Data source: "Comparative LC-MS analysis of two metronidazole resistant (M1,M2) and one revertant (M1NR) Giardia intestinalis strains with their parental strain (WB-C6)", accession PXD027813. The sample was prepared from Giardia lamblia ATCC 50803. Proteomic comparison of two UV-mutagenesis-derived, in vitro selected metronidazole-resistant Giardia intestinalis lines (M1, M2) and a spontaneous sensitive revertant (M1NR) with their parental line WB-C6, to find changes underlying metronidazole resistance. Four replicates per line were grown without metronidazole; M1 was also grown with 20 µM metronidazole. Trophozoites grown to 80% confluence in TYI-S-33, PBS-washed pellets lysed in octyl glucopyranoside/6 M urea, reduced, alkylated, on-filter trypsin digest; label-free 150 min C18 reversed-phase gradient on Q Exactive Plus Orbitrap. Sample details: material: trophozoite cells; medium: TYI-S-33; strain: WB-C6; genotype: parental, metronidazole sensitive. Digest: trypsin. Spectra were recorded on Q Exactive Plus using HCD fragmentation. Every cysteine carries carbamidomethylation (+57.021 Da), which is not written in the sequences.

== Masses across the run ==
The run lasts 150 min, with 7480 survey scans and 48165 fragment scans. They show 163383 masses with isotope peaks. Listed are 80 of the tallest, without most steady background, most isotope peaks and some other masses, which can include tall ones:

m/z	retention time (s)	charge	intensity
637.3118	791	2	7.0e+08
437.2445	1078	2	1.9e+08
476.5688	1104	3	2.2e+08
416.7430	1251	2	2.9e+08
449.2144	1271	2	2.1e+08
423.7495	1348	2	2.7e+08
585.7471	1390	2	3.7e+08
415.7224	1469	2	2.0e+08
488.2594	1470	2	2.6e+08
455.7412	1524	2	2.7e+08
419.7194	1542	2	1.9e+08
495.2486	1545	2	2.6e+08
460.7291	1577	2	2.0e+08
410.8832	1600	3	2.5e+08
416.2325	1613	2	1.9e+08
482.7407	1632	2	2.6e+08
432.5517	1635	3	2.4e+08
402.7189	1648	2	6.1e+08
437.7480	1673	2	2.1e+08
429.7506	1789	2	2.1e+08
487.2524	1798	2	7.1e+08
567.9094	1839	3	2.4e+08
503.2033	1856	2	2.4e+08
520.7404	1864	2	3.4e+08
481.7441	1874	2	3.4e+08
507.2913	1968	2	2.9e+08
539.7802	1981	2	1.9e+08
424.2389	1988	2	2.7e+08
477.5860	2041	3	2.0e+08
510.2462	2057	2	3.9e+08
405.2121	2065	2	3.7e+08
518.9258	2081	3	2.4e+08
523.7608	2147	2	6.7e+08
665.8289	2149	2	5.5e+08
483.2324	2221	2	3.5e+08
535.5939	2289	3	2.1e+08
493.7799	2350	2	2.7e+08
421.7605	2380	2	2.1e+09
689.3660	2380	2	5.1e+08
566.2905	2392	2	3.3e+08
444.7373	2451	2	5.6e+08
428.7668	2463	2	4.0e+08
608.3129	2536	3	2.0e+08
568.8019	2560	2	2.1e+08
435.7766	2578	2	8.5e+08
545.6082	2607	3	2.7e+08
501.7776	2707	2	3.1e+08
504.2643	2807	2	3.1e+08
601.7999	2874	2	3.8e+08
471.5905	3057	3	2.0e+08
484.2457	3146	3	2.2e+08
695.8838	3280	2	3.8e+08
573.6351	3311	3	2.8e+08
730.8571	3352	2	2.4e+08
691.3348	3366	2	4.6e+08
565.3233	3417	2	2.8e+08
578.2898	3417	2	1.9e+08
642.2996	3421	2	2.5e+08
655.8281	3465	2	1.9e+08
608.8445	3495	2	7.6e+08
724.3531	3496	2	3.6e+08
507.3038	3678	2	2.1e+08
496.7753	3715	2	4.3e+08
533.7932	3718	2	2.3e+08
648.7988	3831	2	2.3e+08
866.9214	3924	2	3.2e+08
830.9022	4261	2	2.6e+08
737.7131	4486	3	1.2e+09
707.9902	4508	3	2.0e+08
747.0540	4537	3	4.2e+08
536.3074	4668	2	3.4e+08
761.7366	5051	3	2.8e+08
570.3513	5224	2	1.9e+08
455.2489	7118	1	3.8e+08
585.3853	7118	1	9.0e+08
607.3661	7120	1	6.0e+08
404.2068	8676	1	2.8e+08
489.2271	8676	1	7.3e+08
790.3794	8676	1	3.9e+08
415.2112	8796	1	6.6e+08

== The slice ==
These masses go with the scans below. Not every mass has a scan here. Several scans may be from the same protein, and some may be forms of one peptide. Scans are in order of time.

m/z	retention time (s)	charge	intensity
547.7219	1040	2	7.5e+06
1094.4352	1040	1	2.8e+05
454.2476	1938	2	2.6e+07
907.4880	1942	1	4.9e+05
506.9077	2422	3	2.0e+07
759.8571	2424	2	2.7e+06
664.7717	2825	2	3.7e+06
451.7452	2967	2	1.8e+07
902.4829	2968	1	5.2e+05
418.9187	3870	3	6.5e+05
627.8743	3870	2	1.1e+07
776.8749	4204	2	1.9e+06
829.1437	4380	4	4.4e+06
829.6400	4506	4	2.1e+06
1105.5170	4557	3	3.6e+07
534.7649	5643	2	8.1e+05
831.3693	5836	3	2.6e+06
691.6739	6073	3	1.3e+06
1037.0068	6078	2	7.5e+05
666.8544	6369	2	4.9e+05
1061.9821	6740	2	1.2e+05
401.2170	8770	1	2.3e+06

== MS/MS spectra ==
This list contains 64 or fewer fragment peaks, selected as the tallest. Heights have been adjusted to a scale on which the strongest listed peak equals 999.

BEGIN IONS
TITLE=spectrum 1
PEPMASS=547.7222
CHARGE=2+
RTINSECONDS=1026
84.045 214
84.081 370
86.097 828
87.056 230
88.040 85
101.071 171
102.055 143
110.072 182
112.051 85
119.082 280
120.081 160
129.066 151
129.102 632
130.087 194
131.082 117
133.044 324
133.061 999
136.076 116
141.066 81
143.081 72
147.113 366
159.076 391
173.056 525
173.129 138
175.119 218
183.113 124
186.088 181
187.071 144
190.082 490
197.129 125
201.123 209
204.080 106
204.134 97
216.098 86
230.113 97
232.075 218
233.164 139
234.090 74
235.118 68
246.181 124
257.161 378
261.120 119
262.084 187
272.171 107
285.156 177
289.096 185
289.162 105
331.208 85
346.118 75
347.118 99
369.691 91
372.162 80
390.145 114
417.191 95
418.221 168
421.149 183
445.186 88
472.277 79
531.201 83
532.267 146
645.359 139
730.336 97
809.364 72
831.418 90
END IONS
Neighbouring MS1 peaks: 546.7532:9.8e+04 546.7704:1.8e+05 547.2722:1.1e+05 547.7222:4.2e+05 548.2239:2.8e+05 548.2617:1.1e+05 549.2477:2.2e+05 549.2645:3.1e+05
Assignments: 133.061 -> y1 +N, 190.082 -> y2 +G, 261.120 -> y3 +A, 421.149 -> y4 +C, 129.066 -> b2 +AG, 186.088 -> b3 +G, 285.156 -> b4 +V, 445.186 -> b5 +C, 173.056 -> y2-NH3, 101.071 -> a2, 257.161 -> a4, 417.191 -> a5, 289.096 -> int. CAG, 390.145 -> int. CTQ, 84.045 -> imm Q-NH3, 87.056 -> imm N, 133.044 -> imm C(cam)
Hits:
* AGGVCTQCAGN (99%)

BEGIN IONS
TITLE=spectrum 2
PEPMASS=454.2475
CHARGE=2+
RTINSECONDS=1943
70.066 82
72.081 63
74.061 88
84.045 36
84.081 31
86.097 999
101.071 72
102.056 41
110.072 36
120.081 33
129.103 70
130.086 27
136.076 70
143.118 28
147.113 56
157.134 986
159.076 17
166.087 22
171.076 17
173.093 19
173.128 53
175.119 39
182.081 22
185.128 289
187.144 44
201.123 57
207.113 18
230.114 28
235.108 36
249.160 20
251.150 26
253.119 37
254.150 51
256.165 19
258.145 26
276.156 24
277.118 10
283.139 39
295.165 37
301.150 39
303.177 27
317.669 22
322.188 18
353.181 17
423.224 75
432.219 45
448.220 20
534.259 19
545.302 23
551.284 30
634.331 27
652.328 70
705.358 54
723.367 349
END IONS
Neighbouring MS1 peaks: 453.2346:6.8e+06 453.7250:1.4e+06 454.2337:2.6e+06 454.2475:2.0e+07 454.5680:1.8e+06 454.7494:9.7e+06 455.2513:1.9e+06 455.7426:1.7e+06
Assignments: 147.113 -> y1 +K, 276.156 -> y2 +E, 423.224 -> y3 +F, 551.284 -> y4 +Q, 652.328 -> y5 +T, 723.367 -> y6 +A, 185.128 -> b2 +AI, 256.165 -> b3 +A, 129.103 -> y1-H2O, 130.086 -> y1-NH3, 258.145 -> y2-H2O, 534.259 -> y4-NH3, 705.358 -> y6-H2O, 353.181 -> y6-H2O++, 157.134 -> a2, 173.093 -> int. AT, 230.114 -> int. TQ, 277.118 -> int. FE, 283.139 -> int. ATQ-H2O, 301.150 -> int. ATQ, 448.220 -> int. ATQF, 74.061 -> imm T, 84.045 -> imm E-H2O, 84.081 -> imm K-NH3, 86.097 -> imm L/I, 101.071 -> imm Q, 102.056 -> imm E, 120.081 -> imm F
Hits:
* AIATQFEK (99%)

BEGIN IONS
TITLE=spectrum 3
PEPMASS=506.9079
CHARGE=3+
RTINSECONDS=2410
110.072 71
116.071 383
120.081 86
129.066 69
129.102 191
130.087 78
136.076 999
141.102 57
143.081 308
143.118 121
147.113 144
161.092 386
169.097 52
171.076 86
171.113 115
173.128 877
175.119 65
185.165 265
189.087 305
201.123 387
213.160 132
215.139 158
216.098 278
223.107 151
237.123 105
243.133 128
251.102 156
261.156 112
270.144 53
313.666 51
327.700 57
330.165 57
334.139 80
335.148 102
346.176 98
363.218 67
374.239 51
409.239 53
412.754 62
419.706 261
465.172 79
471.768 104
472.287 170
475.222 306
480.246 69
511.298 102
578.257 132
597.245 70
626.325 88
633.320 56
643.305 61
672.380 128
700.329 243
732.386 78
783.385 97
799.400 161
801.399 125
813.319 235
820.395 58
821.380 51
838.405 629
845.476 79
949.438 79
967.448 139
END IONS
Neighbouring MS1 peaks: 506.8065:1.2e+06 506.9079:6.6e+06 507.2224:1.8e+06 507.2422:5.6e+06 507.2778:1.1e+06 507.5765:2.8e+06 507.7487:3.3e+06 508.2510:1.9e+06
Assignments: 147.113 -> y1 +K, 261.156 -> y2 +N, 374.239 -> y3 +I, 511.298 -> y4 +H, 626.325 -> y5 +D, 313.666 -> y5++, 838.405 -> y7 +PD, 419.706 -> y7++, 967.448 -> y8 +E, 189.087 -> b2 +ST, 129.102 -> y1-H2O, 130.087 -> y1-NH3, 820.395 -> y7-H2O, 821.380 -> y7-NH3, 949.438 -> y8-H2O, 475.222 -> y8-H2O++, 171.076 -> b2-H2O, 334.139 -> b3-H2O, 161.092 -> a2, 330.165 -> int. SIE, 465.172 -> int. PDDH, 578.257 -> int. PDDHI, 110.072 -> imm H, 136.076 -> imm Y
Hits:
* STYSIEPDDHINK (99%)
Probably mixed in: TNVGYFGEK, charge 2, m/z 507.75; its peaks: 216.098 -> b2, 480.246 -> y4, 643.305 -> y5, 700.329 -> y6, 799.400 -> y7

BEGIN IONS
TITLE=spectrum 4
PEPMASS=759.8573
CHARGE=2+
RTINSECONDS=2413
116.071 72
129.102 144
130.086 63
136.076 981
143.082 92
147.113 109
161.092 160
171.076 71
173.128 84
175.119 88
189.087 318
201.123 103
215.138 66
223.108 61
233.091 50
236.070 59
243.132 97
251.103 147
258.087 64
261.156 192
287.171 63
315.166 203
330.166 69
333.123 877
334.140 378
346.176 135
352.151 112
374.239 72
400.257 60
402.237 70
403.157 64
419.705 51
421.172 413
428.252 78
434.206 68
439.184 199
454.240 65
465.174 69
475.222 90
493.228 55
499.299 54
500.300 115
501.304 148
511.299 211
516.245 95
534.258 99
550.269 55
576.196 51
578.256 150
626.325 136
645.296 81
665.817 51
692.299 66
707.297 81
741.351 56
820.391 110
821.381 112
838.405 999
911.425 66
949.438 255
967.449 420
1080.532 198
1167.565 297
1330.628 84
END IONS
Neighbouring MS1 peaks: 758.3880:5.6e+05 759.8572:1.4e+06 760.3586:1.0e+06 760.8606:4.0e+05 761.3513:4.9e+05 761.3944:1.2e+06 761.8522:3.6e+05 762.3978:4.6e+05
Same neutral mass as scan 3, in a different charge state and at about the same time. The peaks in common include scan 3's y1, y2, y3, y4, y5, y7, y7++ and y8.
Assignments: 147.113 -> y1 +K, 261.156 -> y2 +N, 374.239 -> y3 +I, 511.299 -> y4 +H, 626.325 -> y5 +D, 741.351 -> y6 +D, 838.405 -> y7 +P, 419.705 -> y7++, 967.449 -> y8 +E, 1080.532 -> y9 +I, 1167.565 -> y10 +S, 1330.628 -> y11 +Y, 665.817 -> y11++, 189.087 -> b2 +ST, 352.151 -> b3 +Y, 439.184 -> b4 +S, 129.102 -> y1-H2O, 130.086 -> y1-NH3, 820.391 -> y7-H2O, 821.381 -> y7-NH3, 949.438 -> y8-H2O, 475.222 -> y8-H2O++, 171.076 -> b2-H2O, 334.140 -> b3-H2O, 421.172 -> b4-H2O, 534.258 -> b5-H2O, 161.092 -> a2, 173.128 -> int. SI-CO, 201.123 -> int. SI, 215.138 -> int. IE-CO, 223.108 -> int. YS-CO, 233.091 -> int. YS-H2O, 243.132 -> int. IE, 251.103 -> int. YS, 330.166 -> int. SIE, 465.174 -> int. PDDH, 493.228 -> int. YSIE, 578.256 -> int. PDDHI, 692.299 -> int. PDDHIN, 136.076 -> imm Y
Hits:
* STYSIEPDDHINK (99%)

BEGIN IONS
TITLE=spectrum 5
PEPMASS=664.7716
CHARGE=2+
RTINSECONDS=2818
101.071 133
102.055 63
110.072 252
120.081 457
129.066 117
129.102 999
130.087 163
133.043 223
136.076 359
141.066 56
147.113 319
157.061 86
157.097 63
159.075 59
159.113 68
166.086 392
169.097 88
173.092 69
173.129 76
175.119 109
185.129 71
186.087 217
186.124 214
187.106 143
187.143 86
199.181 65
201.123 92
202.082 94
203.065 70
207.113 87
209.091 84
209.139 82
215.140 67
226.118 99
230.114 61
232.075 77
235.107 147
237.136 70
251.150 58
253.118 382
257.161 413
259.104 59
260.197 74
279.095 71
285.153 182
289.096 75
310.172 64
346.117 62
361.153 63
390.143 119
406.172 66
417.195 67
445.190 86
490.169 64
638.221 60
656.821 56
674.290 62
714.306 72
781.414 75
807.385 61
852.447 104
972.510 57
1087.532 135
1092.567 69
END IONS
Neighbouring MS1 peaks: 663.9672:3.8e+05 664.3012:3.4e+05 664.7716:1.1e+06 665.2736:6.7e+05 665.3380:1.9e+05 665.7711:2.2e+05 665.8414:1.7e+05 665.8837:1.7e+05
Against scan 1, the neutral mass is about 234.10 Da heavier. Recurring here: that scan's b2, b3, b4 and b5.
Assignments: 166.086 -> y1 +F, 253.118 -> y2 +S, 129.066 -> b2 +AG, 186.087 -> b3 +G, 285.153 -> b4 +V, 445.190 -> b5 +C, 674.290 -> b7 +TQ, 235.107 -> y2-H2O, 406.172 -> y4-H2O, 638.221 -> y6-NH3, 101.071 -> a2, 257.161 -> a4, 259.104 -> int. GNS, 289.096 -> int. CAG, 361.153 -> int. VCT, 390.143 -> int. CTQ, 120.081 -> imm F, 133.043 -> imm C(cam)
Hits:
* AGGVCTQCAGNSF (99%)

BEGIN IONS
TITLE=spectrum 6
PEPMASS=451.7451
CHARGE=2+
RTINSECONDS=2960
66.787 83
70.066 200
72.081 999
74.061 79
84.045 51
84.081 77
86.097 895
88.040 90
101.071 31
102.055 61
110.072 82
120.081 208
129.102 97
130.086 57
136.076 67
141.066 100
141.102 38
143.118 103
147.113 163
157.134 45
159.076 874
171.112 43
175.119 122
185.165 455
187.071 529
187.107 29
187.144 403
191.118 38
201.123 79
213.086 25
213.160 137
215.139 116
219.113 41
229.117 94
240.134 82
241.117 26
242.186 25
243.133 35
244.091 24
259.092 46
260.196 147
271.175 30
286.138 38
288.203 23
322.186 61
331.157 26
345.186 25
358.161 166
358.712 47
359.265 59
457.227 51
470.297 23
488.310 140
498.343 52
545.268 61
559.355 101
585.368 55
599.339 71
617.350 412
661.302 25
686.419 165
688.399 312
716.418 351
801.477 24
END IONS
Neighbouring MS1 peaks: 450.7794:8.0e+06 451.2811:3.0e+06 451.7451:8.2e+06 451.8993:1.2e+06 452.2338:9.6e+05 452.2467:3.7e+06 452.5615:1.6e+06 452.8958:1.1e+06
Assignments: 147.113 -> y1 +K, 260.196 -> y2 +L, 359.265 -> y3 +V, 488.310 -> y4 +E, 617.350 -> y5 +E, 716.418 -> y6 +V, 358.712 -> y6++, 187.071 -> b2 +DA, 286.138 -> b3 +V, 129.102 -> y1-H2O, 130.086 -> y1-NH3, 242.186 -> y2-H2O, 470.297 -> y4-H2O, 599.339 -> y5-H2O, 88.040 -> a1, 159.076 -> a2, 143.118 -> int. AV-CO, 171.112 -> int. AV, 185.165 -> int. VL-CO, 201.123 -> int. VE-CO, 213.160 -> int. VL, 229.117 -> int. VE, 259.092 -> int. EE, 358.161 -> int. VEE, 457.227 -> int. VEEV, 72.081 -> imm V, 84.045 -> imm E-H2O, 84.081 -> imm K-NH3, 86.097 -> imm L/I, 102.055 -> imm E
Hits:
* DAVEEVLK (99%)

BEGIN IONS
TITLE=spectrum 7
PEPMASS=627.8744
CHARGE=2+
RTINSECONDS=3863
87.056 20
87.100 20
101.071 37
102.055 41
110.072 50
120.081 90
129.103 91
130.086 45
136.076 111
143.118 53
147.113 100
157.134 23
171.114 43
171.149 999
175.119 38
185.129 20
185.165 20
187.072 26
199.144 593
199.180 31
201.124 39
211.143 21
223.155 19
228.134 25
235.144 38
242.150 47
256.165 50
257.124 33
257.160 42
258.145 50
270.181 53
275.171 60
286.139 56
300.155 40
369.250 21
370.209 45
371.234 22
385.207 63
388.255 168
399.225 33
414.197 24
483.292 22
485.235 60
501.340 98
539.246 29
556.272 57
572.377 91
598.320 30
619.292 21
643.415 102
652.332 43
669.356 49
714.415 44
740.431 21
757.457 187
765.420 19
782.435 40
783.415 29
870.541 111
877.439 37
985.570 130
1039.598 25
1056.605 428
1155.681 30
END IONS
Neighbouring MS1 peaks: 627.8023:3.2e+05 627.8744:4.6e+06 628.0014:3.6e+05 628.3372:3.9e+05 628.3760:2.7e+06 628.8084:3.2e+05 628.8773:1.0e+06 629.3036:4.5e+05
Assignments: 147.113 -> y1 +K, 275.171 -> y2 +Q, 388.255 -> y3 +L, 501.340 -> y4 +I, 572.377 -> y5 +A, 643.415 -> y6 +A, 757.457 -> y7 +N, 870.541 -> y8 +L, 985.570 -> y9 +D, 1056.605 -> y10 +A, 1155.681 -> y11 +V, 199.144 -> b2 +VV, 270.181 -> b3 +A, 385.207 -> b4 +D, 129.103 -> y1-H2O, 130.086 -> y1-NH3, 257.160 -> y2-H2O, 258.145 -> y2-NH3, 740.431 -> y7-NH3, 171.149 -> a2, 143.118 -> int. VA-CO, 157.134 -> int. AI-CO, 171.114 -> int. VA, 185.129 -> int. AI, 187.072 -> int. AD, 228.134 -> int. LN, 242.150 -> int. LQ, 256.165 -> int. AAI, 257.124 -> int. NAA, 286.139 -> int. VAD, 300.155 -> int. ADL, 369.250 -> int. AAIL, 370.209 -> int. LNAA, 399.225 -> int. VADL, 414.197 -> int. ADLN, 87.056 -> imm N, 101.071 -> imm Q
Hits:
* VVADLNAAILQK (99%)

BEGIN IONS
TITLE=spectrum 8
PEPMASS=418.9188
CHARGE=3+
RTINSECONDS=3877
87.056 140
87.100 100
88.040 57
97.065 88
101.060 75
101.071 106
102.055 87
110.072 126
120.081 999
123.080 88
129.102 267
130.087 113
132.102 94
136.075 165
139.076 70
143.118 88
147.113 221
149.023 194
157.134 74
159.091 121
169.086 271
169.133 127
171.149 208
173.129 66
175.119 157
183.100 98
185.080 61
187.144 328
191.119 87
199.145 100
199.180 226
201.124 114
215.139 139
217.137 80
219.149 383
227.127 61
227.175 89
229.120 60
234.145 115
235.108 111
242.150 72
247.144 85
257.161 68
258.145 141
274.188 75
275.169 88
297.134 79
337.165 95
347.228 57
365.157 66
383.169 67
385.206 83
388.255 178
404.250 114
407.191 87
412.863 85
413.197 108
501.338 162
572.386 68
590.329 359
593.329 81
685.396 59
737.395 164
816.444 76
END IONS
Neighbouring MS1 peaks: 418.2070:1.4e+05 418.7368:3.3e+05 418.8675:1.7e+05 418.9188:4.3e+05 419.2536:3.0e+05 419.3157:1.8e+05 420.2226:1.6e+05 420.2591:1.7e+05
The same neutral mass as scan 7, in a different charge state and at about the same time. Recurring here: scan 7's b2, b4, y1, y2, y3, y4 and y5.
Assignments: 147.113 -> y1 +K, 275.169 -> y2 +Q, 388.255 -> y3 +L, 501.338 -> y4 +I, 572.386 -> y5 +A, 199.145 -> b2 +VV, 385.206 -> b4 +AD, 129.102 -> y1-H2O, 130.087 -> y1-NH3, 257.161 -> y2-H2O, 258.145 -> y2-NH3, 737.395 -> b8-NH3, 171.149 -> a2, 87.056 -> imm N, 88.040 -> imm D, 101.071 -> imm Q
Hits:
* VVADLNAAILQK (99%)

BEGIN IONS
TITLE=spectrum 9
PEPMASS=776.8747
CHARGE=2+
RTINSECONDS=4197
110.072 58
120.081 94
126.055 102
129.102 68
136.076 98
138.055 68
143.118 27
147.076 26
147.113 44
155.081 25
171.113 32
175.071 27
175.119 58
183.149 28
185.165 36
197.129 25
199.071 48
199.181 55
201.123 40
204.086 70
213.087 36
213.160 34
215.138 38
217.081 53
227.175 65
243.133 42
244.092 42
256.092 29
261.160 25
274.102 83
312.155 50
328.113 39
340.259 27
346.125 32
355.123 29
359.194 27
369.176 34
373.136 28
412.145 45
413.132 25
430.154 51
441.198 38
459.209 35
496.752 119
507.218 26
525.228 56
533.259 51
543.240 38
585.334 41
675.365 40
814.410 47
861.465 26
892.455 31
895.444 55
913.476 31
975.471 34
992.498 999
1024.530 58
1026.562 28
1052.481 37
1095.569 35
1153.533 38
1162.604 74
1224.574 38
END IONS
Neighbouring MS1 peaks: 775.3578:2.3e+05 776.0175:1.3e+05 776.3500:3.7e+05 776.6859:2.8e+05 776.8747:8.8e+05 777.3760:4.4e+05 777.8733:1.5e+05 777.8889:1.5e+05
Assignments: 175.119 -> y1 +R, 675.365 -> y5, 895.444 -> y7 +GY, 992.498 -> y8 +P, 496.752 -> y8++, 1162.604 -> y10 +GL, 175.071 -> b2 +SS, 975.471 -> y8-NH3, 244.092 -> b3-H2O, 373.136 -> b4-H2O, 430.154 -> b5-H2O, 543.240 -> b6-H2O, 147.076 -> a2, 143.118 -> int. GL-CO, 155.081 -> int. PG, 171.113 -> int. GL, 199.071 -> int. SE-H2O, 217.081 -> int. SE, 256.092 -> int. SEG-H2O, 274.102 -> int. SEG, 136.076 -> imm Y
Hits:
* SSSEGLPGYNLCLR (90%)

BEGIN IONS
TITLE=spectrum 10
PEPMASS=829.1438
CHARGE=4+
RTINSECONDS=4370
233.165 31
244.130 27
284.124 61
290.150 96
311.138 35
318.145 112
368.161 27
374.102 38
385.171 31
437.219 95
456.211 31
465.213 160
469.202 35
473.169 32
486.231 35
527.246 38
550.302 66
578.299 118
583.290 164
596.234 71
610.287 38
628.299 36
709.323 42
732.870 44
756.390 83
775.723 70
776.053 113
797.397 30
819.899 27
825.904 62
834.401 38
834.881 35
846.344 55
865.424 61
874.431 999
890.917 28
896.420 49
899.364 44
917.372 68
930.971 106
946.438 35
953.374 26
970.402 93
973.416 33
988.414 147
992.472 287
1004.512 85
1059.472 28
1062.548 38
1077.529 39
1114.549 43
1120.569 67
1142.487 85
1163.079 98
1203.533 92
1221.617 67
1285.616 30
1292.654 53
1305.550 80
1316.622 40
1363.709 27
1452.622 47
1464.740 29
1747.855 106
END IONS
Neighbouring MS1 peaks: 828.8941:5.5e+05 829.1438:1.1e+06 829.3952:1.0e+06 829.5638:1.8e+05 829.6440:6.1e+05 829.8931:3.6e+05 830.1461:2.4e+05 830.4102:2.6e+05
Assignments: 596.234 -> y5, 709.323 -> y6 +I, 992.472 -> y9 +PSV, 1120.569 -> y10 +K, 1221.617 -> y11 +T, 1292.654 -> y12 +A, 1464.740 -> y14 +TA, 732.870 -> y14++, 797.397 -> y15++ +E, 825.904 -> y16++ +G, 1747.855 -> y17 +P, 874.431 -> y17++, 583.290 -> y17+++, 930.971 -> y18++ +I, 1004.512 -> y19++ +F, 1114.549 -> y21++ +GY, 1163.079 -> y22++ +P, 775.723 -> y22+++, 486.231 -> b6, 846.344 -> b9 +CAE, 917.372 -> b10 +A, 988.414 -> b11 +A, 1142.487 -> b13 +PG, 1305.550 -> b14 +Y, 1452.622 -> b15 +F, 244.130 -> y2-H2O, 865.424 -> y17-H2O++, 1077.529 -> y20-NH3++, 469.202 -> b6-NH3, 899.364 -> b10-H2O, 970.402 -> b11-H2O, 284.124 -> int. PGE, 311.138 -> int. YF, 318.145 -> int. PGY, 368.161 -> int. GYF, 385.171 -> int. PGET, 456.211 -> int. PGETA, 465.213 -> int. PGYF, 527.246 -> int. PGETAA, 578.299 -> int. PGYFI, 776.053 -> y22+++ isotope
Hits:
* SAGNGVCAEAAPGYFIPGETAATKPSVISCSDK via the M+1 peak (99%)

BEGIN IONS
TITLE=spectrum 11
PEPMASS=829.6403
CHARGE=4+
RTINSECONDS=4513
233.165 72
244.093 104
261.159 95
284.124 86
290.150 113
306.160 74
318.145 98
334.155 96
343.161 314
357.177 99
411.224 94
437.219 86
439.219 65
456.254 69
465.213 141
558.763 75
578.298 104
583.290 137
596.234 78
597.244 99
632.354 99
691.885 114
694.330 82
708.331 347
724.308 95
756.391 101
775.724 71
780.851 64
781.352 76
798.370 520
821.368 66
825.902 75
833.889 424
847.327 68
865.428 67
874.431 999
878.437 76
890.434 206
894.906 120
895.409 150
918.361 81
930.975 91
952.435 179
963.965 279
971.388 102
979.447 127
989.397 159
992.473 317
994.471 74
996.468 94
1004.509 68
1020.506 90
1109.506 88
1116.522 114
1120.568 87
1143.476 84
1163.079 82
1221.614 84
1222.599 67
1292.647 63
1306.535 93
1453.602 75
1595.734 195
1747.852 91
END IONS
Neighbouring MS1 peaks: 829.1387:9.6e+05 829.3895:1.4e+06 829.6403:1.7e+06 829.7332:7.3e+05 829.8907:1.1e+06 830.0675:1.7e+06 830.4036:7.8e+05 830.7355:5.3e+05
Assignments: 596.234 -> y5, 895.409 -> y8 +SVI, 992.473 -> y9 +P, 1120.568 -> y10 +K, 1221.614 -> y11 +T, 1292.647 -> y12 +A, 825.902 -> y16++, 1747.852 -> y17 +P, 874.431 -> y17++, 583.290 -> y17+++, 930.975 -> y18++ +I, 1004.509 -> y19++ +F, 1163.079 -> y22++ +PGY, 775.724 -> y22+++, 847.327 -> b9, 918.361 -> b10 +A, 989.397 -> b11 +A, 1143.476 -> b13 +PG, 1306.535 -> b14 +Y, 1453.602 -> b15 +F, 865.428 -> y17-H2O++, 971.388 -> b11-H2O, 244.093 -> int. AGN(+0.98), 284.124 -> int. PGE, 318.145 -> int. PGY, 343.161 -> int. AEAA, 465.213 -> int. PGYF, 578.298 -> int. PGYFI
Hits:
* SAGN(+0.98)GVCAEAAPGYFIPGETAATKPSVISCSDK via the M+2 peak (90%)

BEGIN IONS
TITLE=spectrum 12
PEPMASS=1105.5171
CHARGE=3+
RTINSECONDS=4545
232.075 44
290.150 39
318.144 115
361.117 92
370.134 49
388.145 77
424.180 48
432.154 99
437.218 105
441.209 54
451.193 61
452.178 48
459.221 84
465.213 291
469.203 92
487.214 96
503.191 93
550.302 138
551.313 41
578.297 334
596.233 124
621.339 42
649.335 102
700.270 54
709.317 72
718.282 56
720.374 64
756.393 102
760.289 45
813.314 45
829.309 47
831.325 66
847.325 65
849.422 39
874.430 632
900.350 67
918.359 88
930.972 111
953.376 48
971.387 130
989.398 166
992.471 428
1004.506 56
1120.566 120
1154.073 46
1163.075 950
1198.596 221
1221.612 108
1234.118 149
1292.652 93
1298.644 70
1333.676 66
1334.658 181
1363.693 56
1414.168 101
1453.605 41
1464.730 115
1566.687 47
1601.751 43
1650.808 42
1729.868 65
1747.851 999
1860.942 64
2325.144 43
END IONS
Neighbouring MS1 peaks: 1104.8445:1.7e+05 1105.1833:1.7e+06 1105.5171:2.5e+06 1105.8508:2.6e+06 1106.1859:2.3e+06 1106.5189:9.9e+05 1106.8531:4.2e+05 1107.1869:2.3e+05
Assignments: 596.233 -> y5, 709.317 -> y6 +I, 992.471 -> y9 +PSV, 1120.566 -> y10 +K, 1221.612 -> y11 +T, 1292.652 -> y12 +A, 1363.693 -> y13 +A, 1464.730 -> y14 +T, 1650.808 -> y16 +GE, 1747.851 -> y17 +P, 874.430 -> y17++, 1860.942 -> y18 +I, 930.972 -> y18++, 1004.506 -> y19++ +F, 2325.144 -> y22 +PGY, 1163.075 -> y22++, 1198.596 -> y23++ +A, 1234.118 -> y24++ +A, 1298.644 -> y25++ +E, 1414.168 -> y27++ +CA, 388.145 -> b5, 487.214 -> b6 +V, 718.282 -> b8 +CA, 847.325 -> b9 +E, 918.359 -> b10 +A, 989.398 -> b11 +A, 1453.605 -> b15, 1566.687 -> b16 +I, 1154.073 -> y22-H2O++, 370.134 -> b5-H2O, 469.203 -> b6-H2O, 700.270 -> b8-H2O, 829.309 -> b9-H2O, 900.350 -> b10-H2O, 971.387 -> b11-H2O, 459.221 -> a6, 232.075 -> int. CA, 318.144 -> int. PGY, 361.117 -> int. CAE, 432.154 -> int. N(+0.98)GVC, 465.213 -> int. PGYF, 578.297 -> int. PGYFI
Hits:
* SAGN(+0.98)GVCAEAAPGYFIPGETAATKPSVISCSDK via the M+1 peak (90%)

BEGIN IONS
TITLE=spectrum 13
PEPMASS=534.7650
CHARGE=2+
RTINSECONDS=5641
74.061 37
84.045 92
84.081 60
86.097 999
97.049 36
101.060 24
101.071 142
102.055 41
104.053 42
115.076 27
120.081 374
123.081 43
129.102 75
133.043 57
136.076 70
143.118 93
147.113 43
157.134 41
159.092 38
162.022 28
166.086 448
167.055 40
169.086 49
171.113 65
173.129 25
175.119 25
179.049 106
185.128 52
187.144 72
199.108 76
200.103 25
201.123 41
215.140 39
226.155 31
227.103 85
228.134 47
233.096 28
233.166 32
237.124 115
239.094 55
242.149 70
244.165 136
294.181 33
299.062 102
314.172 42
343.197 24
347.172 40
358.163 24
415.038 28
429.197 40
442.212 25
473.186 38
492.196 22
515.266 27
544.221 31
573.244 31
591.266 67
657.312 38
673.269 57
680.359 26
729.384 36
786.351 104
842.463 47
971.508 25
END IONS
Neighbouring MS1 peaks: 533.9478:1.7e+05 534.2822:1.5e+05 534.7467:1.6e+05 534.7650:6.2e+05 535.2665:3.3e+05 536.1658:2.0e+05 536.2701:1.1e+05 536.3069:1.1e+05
Assignments: 166.086 -> y1 +F, 237.124 -> y2 +A, 171.113 -> b2 +VA, 228.134 -> b3 +G, 591.266 -> b6 +MTM, 347.172 -> y3-H2O, 442.212 -> b5-H2O, 143.118 -> a2, 200.103 -> int. QA, 233.096 -> int. MT, 242.149 -> int. IQ, 74.061 -> imm T, 84.045 -> imm Q-NH3, 86.097 -> imm L/I, 101.071 -> imm Q, 104.053 -> imm M, 120.081 -> imm F
Hits:
* VAGMTMIQAF (98%)

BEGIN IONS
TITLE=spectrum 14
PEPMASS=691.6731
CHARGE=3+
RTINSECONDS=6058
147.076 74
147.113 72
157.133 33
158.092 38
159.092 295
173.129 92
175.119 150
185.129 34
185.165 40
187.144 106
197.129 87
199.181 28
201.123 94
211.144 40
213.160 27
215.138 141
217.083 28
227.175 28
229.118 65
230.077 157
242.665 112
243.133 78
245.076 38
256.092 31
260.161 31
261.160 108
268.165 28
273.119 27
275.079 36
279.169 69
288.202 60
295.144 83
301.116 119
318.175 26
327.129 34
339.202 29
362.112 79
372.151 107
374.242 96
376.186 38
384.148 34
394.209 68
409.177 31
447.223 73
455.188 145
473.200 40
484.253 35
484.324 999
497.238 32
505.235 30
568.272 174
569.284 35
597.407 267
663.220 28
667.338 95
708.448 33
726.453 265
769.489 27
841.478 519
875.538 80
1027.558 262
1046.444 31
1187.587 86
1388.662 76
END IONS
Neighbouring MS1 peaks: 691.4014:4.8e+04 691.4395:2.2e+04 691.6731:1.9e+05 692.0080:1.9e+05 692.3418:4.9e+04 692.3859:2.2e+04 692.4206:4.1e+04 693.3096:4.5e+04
Assignments: 175.119 -> y1 +R, 288.202 -> y2 +L, 484.324 -> y4 +PV, 242.665 -> y4++, 597.407 -> y5 +L, 726.453 -> y6 +E, 841.478 -> y7 +D, 1027.558 -> y8 +W, 1187.587 -> y9 +C, 1388.662 -> y11 +SN, 230.077 -> b3 +GGD, 301.116 -> b4 +A, 372.151 -> b5 +A, 473.200 -> b6 +T, 158.092 -> y1-NH3, 455.188 -> b6-H2O, 568.272 -> b7-H2O, 667.338 -> b8-H2O, 273.119 -> a4, 185.165 -> int. IV-CO, 187.144 -> int. TI-CO, 197.129 -> int. PV, 211.144 -> int. LP, 213.160 -> int. IV, 215.138 -> int. TI, 217.083 -> int. DE-CO, 243.133 -> int. EL, 245.076 -> int. DE, 275.079 -> int. NC, 362.112 -> int. SNC, 159.092 -> imm W
Hits:
* GGDAATIVSNCWDELPVLR (99%)

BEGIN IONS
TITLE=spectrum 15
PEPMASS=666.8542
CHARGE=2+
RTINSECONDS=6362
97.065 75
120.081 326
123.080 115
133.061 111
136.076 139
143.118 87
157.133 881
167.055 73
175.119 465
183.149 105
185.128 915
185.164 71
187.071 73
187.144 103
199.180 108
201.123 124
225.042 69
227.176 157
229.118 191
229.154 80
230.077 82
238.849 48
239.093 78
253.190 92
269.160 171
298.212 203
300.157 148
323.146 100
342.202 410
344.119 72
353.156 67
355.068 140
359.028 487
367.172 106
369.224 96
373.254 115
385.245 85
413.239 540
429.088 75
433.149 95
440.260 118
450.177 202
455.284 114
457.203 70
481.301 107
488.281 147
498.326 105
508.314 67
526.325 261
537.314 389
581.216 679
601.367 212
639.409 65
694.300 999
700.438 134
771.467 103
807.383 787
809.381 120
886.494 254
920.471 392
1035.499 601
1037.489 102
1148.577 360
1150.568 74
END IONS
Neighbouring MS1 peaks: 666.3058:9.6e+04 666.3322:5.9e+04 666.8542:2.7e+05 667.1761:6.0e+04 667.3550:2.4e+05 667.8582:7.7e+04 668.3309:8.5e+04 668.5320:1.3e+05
Assignments: 175.119 -> y1 +R, 450.177 -> y3 +CD, 581.216 -> y4 +M, 694.300 -> y5 +I, 807.383 -> y6 +L, 920.471 -> y7 +L, 1035.499 -> y8 +D, 1148.577 -> y9 +L, 185.128 -> b2 +AL, 298.212 -> b3 +L, 413.239 -> b4 +D, 526.325 -> b5 +L, 639.409 -> b6 +L, 433.149 -> y3-NH3, 508.314 -> b5-H2O, 157.133 -> a2, 385.245 -> a4, 498.326 -> a5, 199.180 -> int. LL-CO, 201.123 -> int. LD-CO, 227.176 -> int. LL, 229.118 -> int. LD, 342.202 -> int. LLD, 455.284 -> int. LLDL
Hits:
* ALLDLLIMCDR (65%)
* ALLDLIIMCDR (30%)
I/L variants: identical fragment masses.

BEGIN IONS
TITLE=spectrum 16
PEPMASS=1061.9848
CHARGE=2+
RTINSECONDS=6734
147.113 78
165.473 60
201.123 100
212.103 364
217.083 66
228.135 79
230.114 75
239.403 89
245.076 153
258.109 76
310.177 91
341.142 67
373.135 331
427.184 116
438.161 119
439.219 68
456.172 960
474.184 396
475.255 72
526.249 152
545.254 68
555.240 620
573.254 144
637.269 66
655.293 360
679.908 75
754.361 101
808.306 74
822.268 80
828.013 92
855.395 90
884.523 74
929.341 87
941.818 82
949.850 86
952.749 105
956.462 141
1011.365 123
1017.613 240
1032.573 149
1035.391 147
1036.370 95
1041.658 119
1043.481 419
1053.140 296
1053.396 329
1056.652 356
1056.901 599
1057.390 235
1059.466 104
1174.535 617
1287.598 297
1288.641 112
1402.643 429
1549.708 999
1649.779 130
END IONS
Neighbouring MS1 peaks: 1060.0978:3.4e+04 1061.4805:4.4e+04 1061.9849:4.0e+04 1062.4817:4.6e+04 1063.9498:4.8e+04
Assignments: 147.113 -> y1 +K, 310.177 -> y2 +Y, 439.219 -> y3 +E, 526.249 -> y4 +S, 655.293 -> y5 +E, 754.361 -> y6 +V, 855.395 -> y7 +T, 956.462 -> y8 +T, 1043.481 -> y9 +S, 1174.535 -> y10 +M, 1287.598 -> y11 +I, 1402.643 -> y12 +D, 1549.708 -> y13 +F, 245.076 -> b2 +DE, 373.135 -> b3 +Q, 474.184 -> b4 +T, 573.254 -> b5 +V, 456.172 -> b4-H2O, 555.240 -> b5-H2O, 217.083 -> a2, 545.254 -> a5, 201.123 -> int. TV, 212.103 -> int. QT-H2O, 230.114 -> int. QT, 258.109 -> int. EQ, 475.255 -> int. VFDI
Hits:
* DEQTVFDIMSTTVESEYK via the M+1 peak (99%)

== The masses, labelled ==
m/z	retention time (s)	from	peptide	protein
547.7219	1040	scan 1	AGGVCTQCAGN	VSP with INR (A0A644F893)
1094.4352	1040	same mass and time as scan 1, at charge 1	AGGVCTQCAGN	VSP with INR (A0A644F893)
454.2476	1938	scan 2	AIATQFEK	Giardin subunit alpha-3 (Q4VPP7)
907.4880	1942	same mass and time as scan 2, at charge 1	AIATQFEK	Giardin subunit alpha-3 (Q4VPP7)
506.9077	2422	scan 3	STYSIEPDDHINK	Giardin subunit alpha-3 (Q4VPP7)
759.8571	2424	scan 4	STYSIEPDDHINK	Giardin subunit alpha-3 (Q4VPP7)
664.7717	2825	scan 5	AGGVCTQCAGNSF	VSP with INR (A0A644F893)
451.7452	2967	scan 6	DAVEEVLK	Giardin subunit alpha-3 (Q4VPP7)
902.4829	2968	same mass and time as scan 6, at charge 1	DAVEEVLK	Giardin subunit alpha-3 (Q4VPP7)
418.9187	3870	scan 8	VVADLNAAILQK	Giardin subunit alpha-3 (Q4VPP7)
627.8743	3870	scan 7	VVADLNAAILQK	Giardin subunit alpha-3 (Q4VPP7)
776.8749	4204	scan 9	SSSEGLPGYNLCLR	VSP with INR (A0A644F893)
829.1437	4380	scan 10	SAGNGVCAEAAPGYFIPGETAATKPSVISCSDK via the M+1 peak	VSP with INR (A0A644F893)
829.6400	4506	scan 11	SAGN(+0.98)GVCAEAAPGYFIPGETAATKPSVISCSDK via the M+2 peak	VSP with INR (A0A644F893)
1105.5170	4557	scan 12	SAGN(+0.98)GVCAEAAPGYFIPGETAATKPSVISCSDK via the M+1 peak	VSP with INR (A0A644F893)
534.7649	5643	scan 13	VAGMTMIQAF	Giardin subunit alpha-3 (Q4VPP7)
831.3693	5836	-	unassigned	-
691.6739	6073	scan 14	GGDAATIVSNCWDELPVLR	Giardin subunit alpha-3 (Q4VPP7)
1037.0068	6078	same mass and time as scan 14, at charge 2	GGDAATIVSNCWDELPVLR	Giardin subunit alpha-3 (Q4VPP7)
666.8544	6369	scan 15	ALLDLLIMCDR (I or L uncertain)	Giardin subunit alpha-3 (Q4VPP7)
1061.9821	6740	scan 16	DEQTVFDIMSTTVESEYK via the M+1 peak	Giardin subunit alpha-3 (Q4VPP7)
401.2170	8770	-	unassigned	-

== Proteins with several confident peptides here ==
- Scans 1, 5, 9, 10, 11 and 12: 4 peptides of VSP with INR (GL50803_0014586, A0A644F893). These scans cover residues 75-87 and 95-141 of its 719 residues.
- Scans 2, 3, 4, 6, 7, 8, 13, 14, 15 and 16: 8 peptides of Giardin subunit alpha-3 (Q4VPP7). These scans cover residues 8-19, 45-57, 61-79, 95-105, 170-205 and 284-291 of its 296 residues.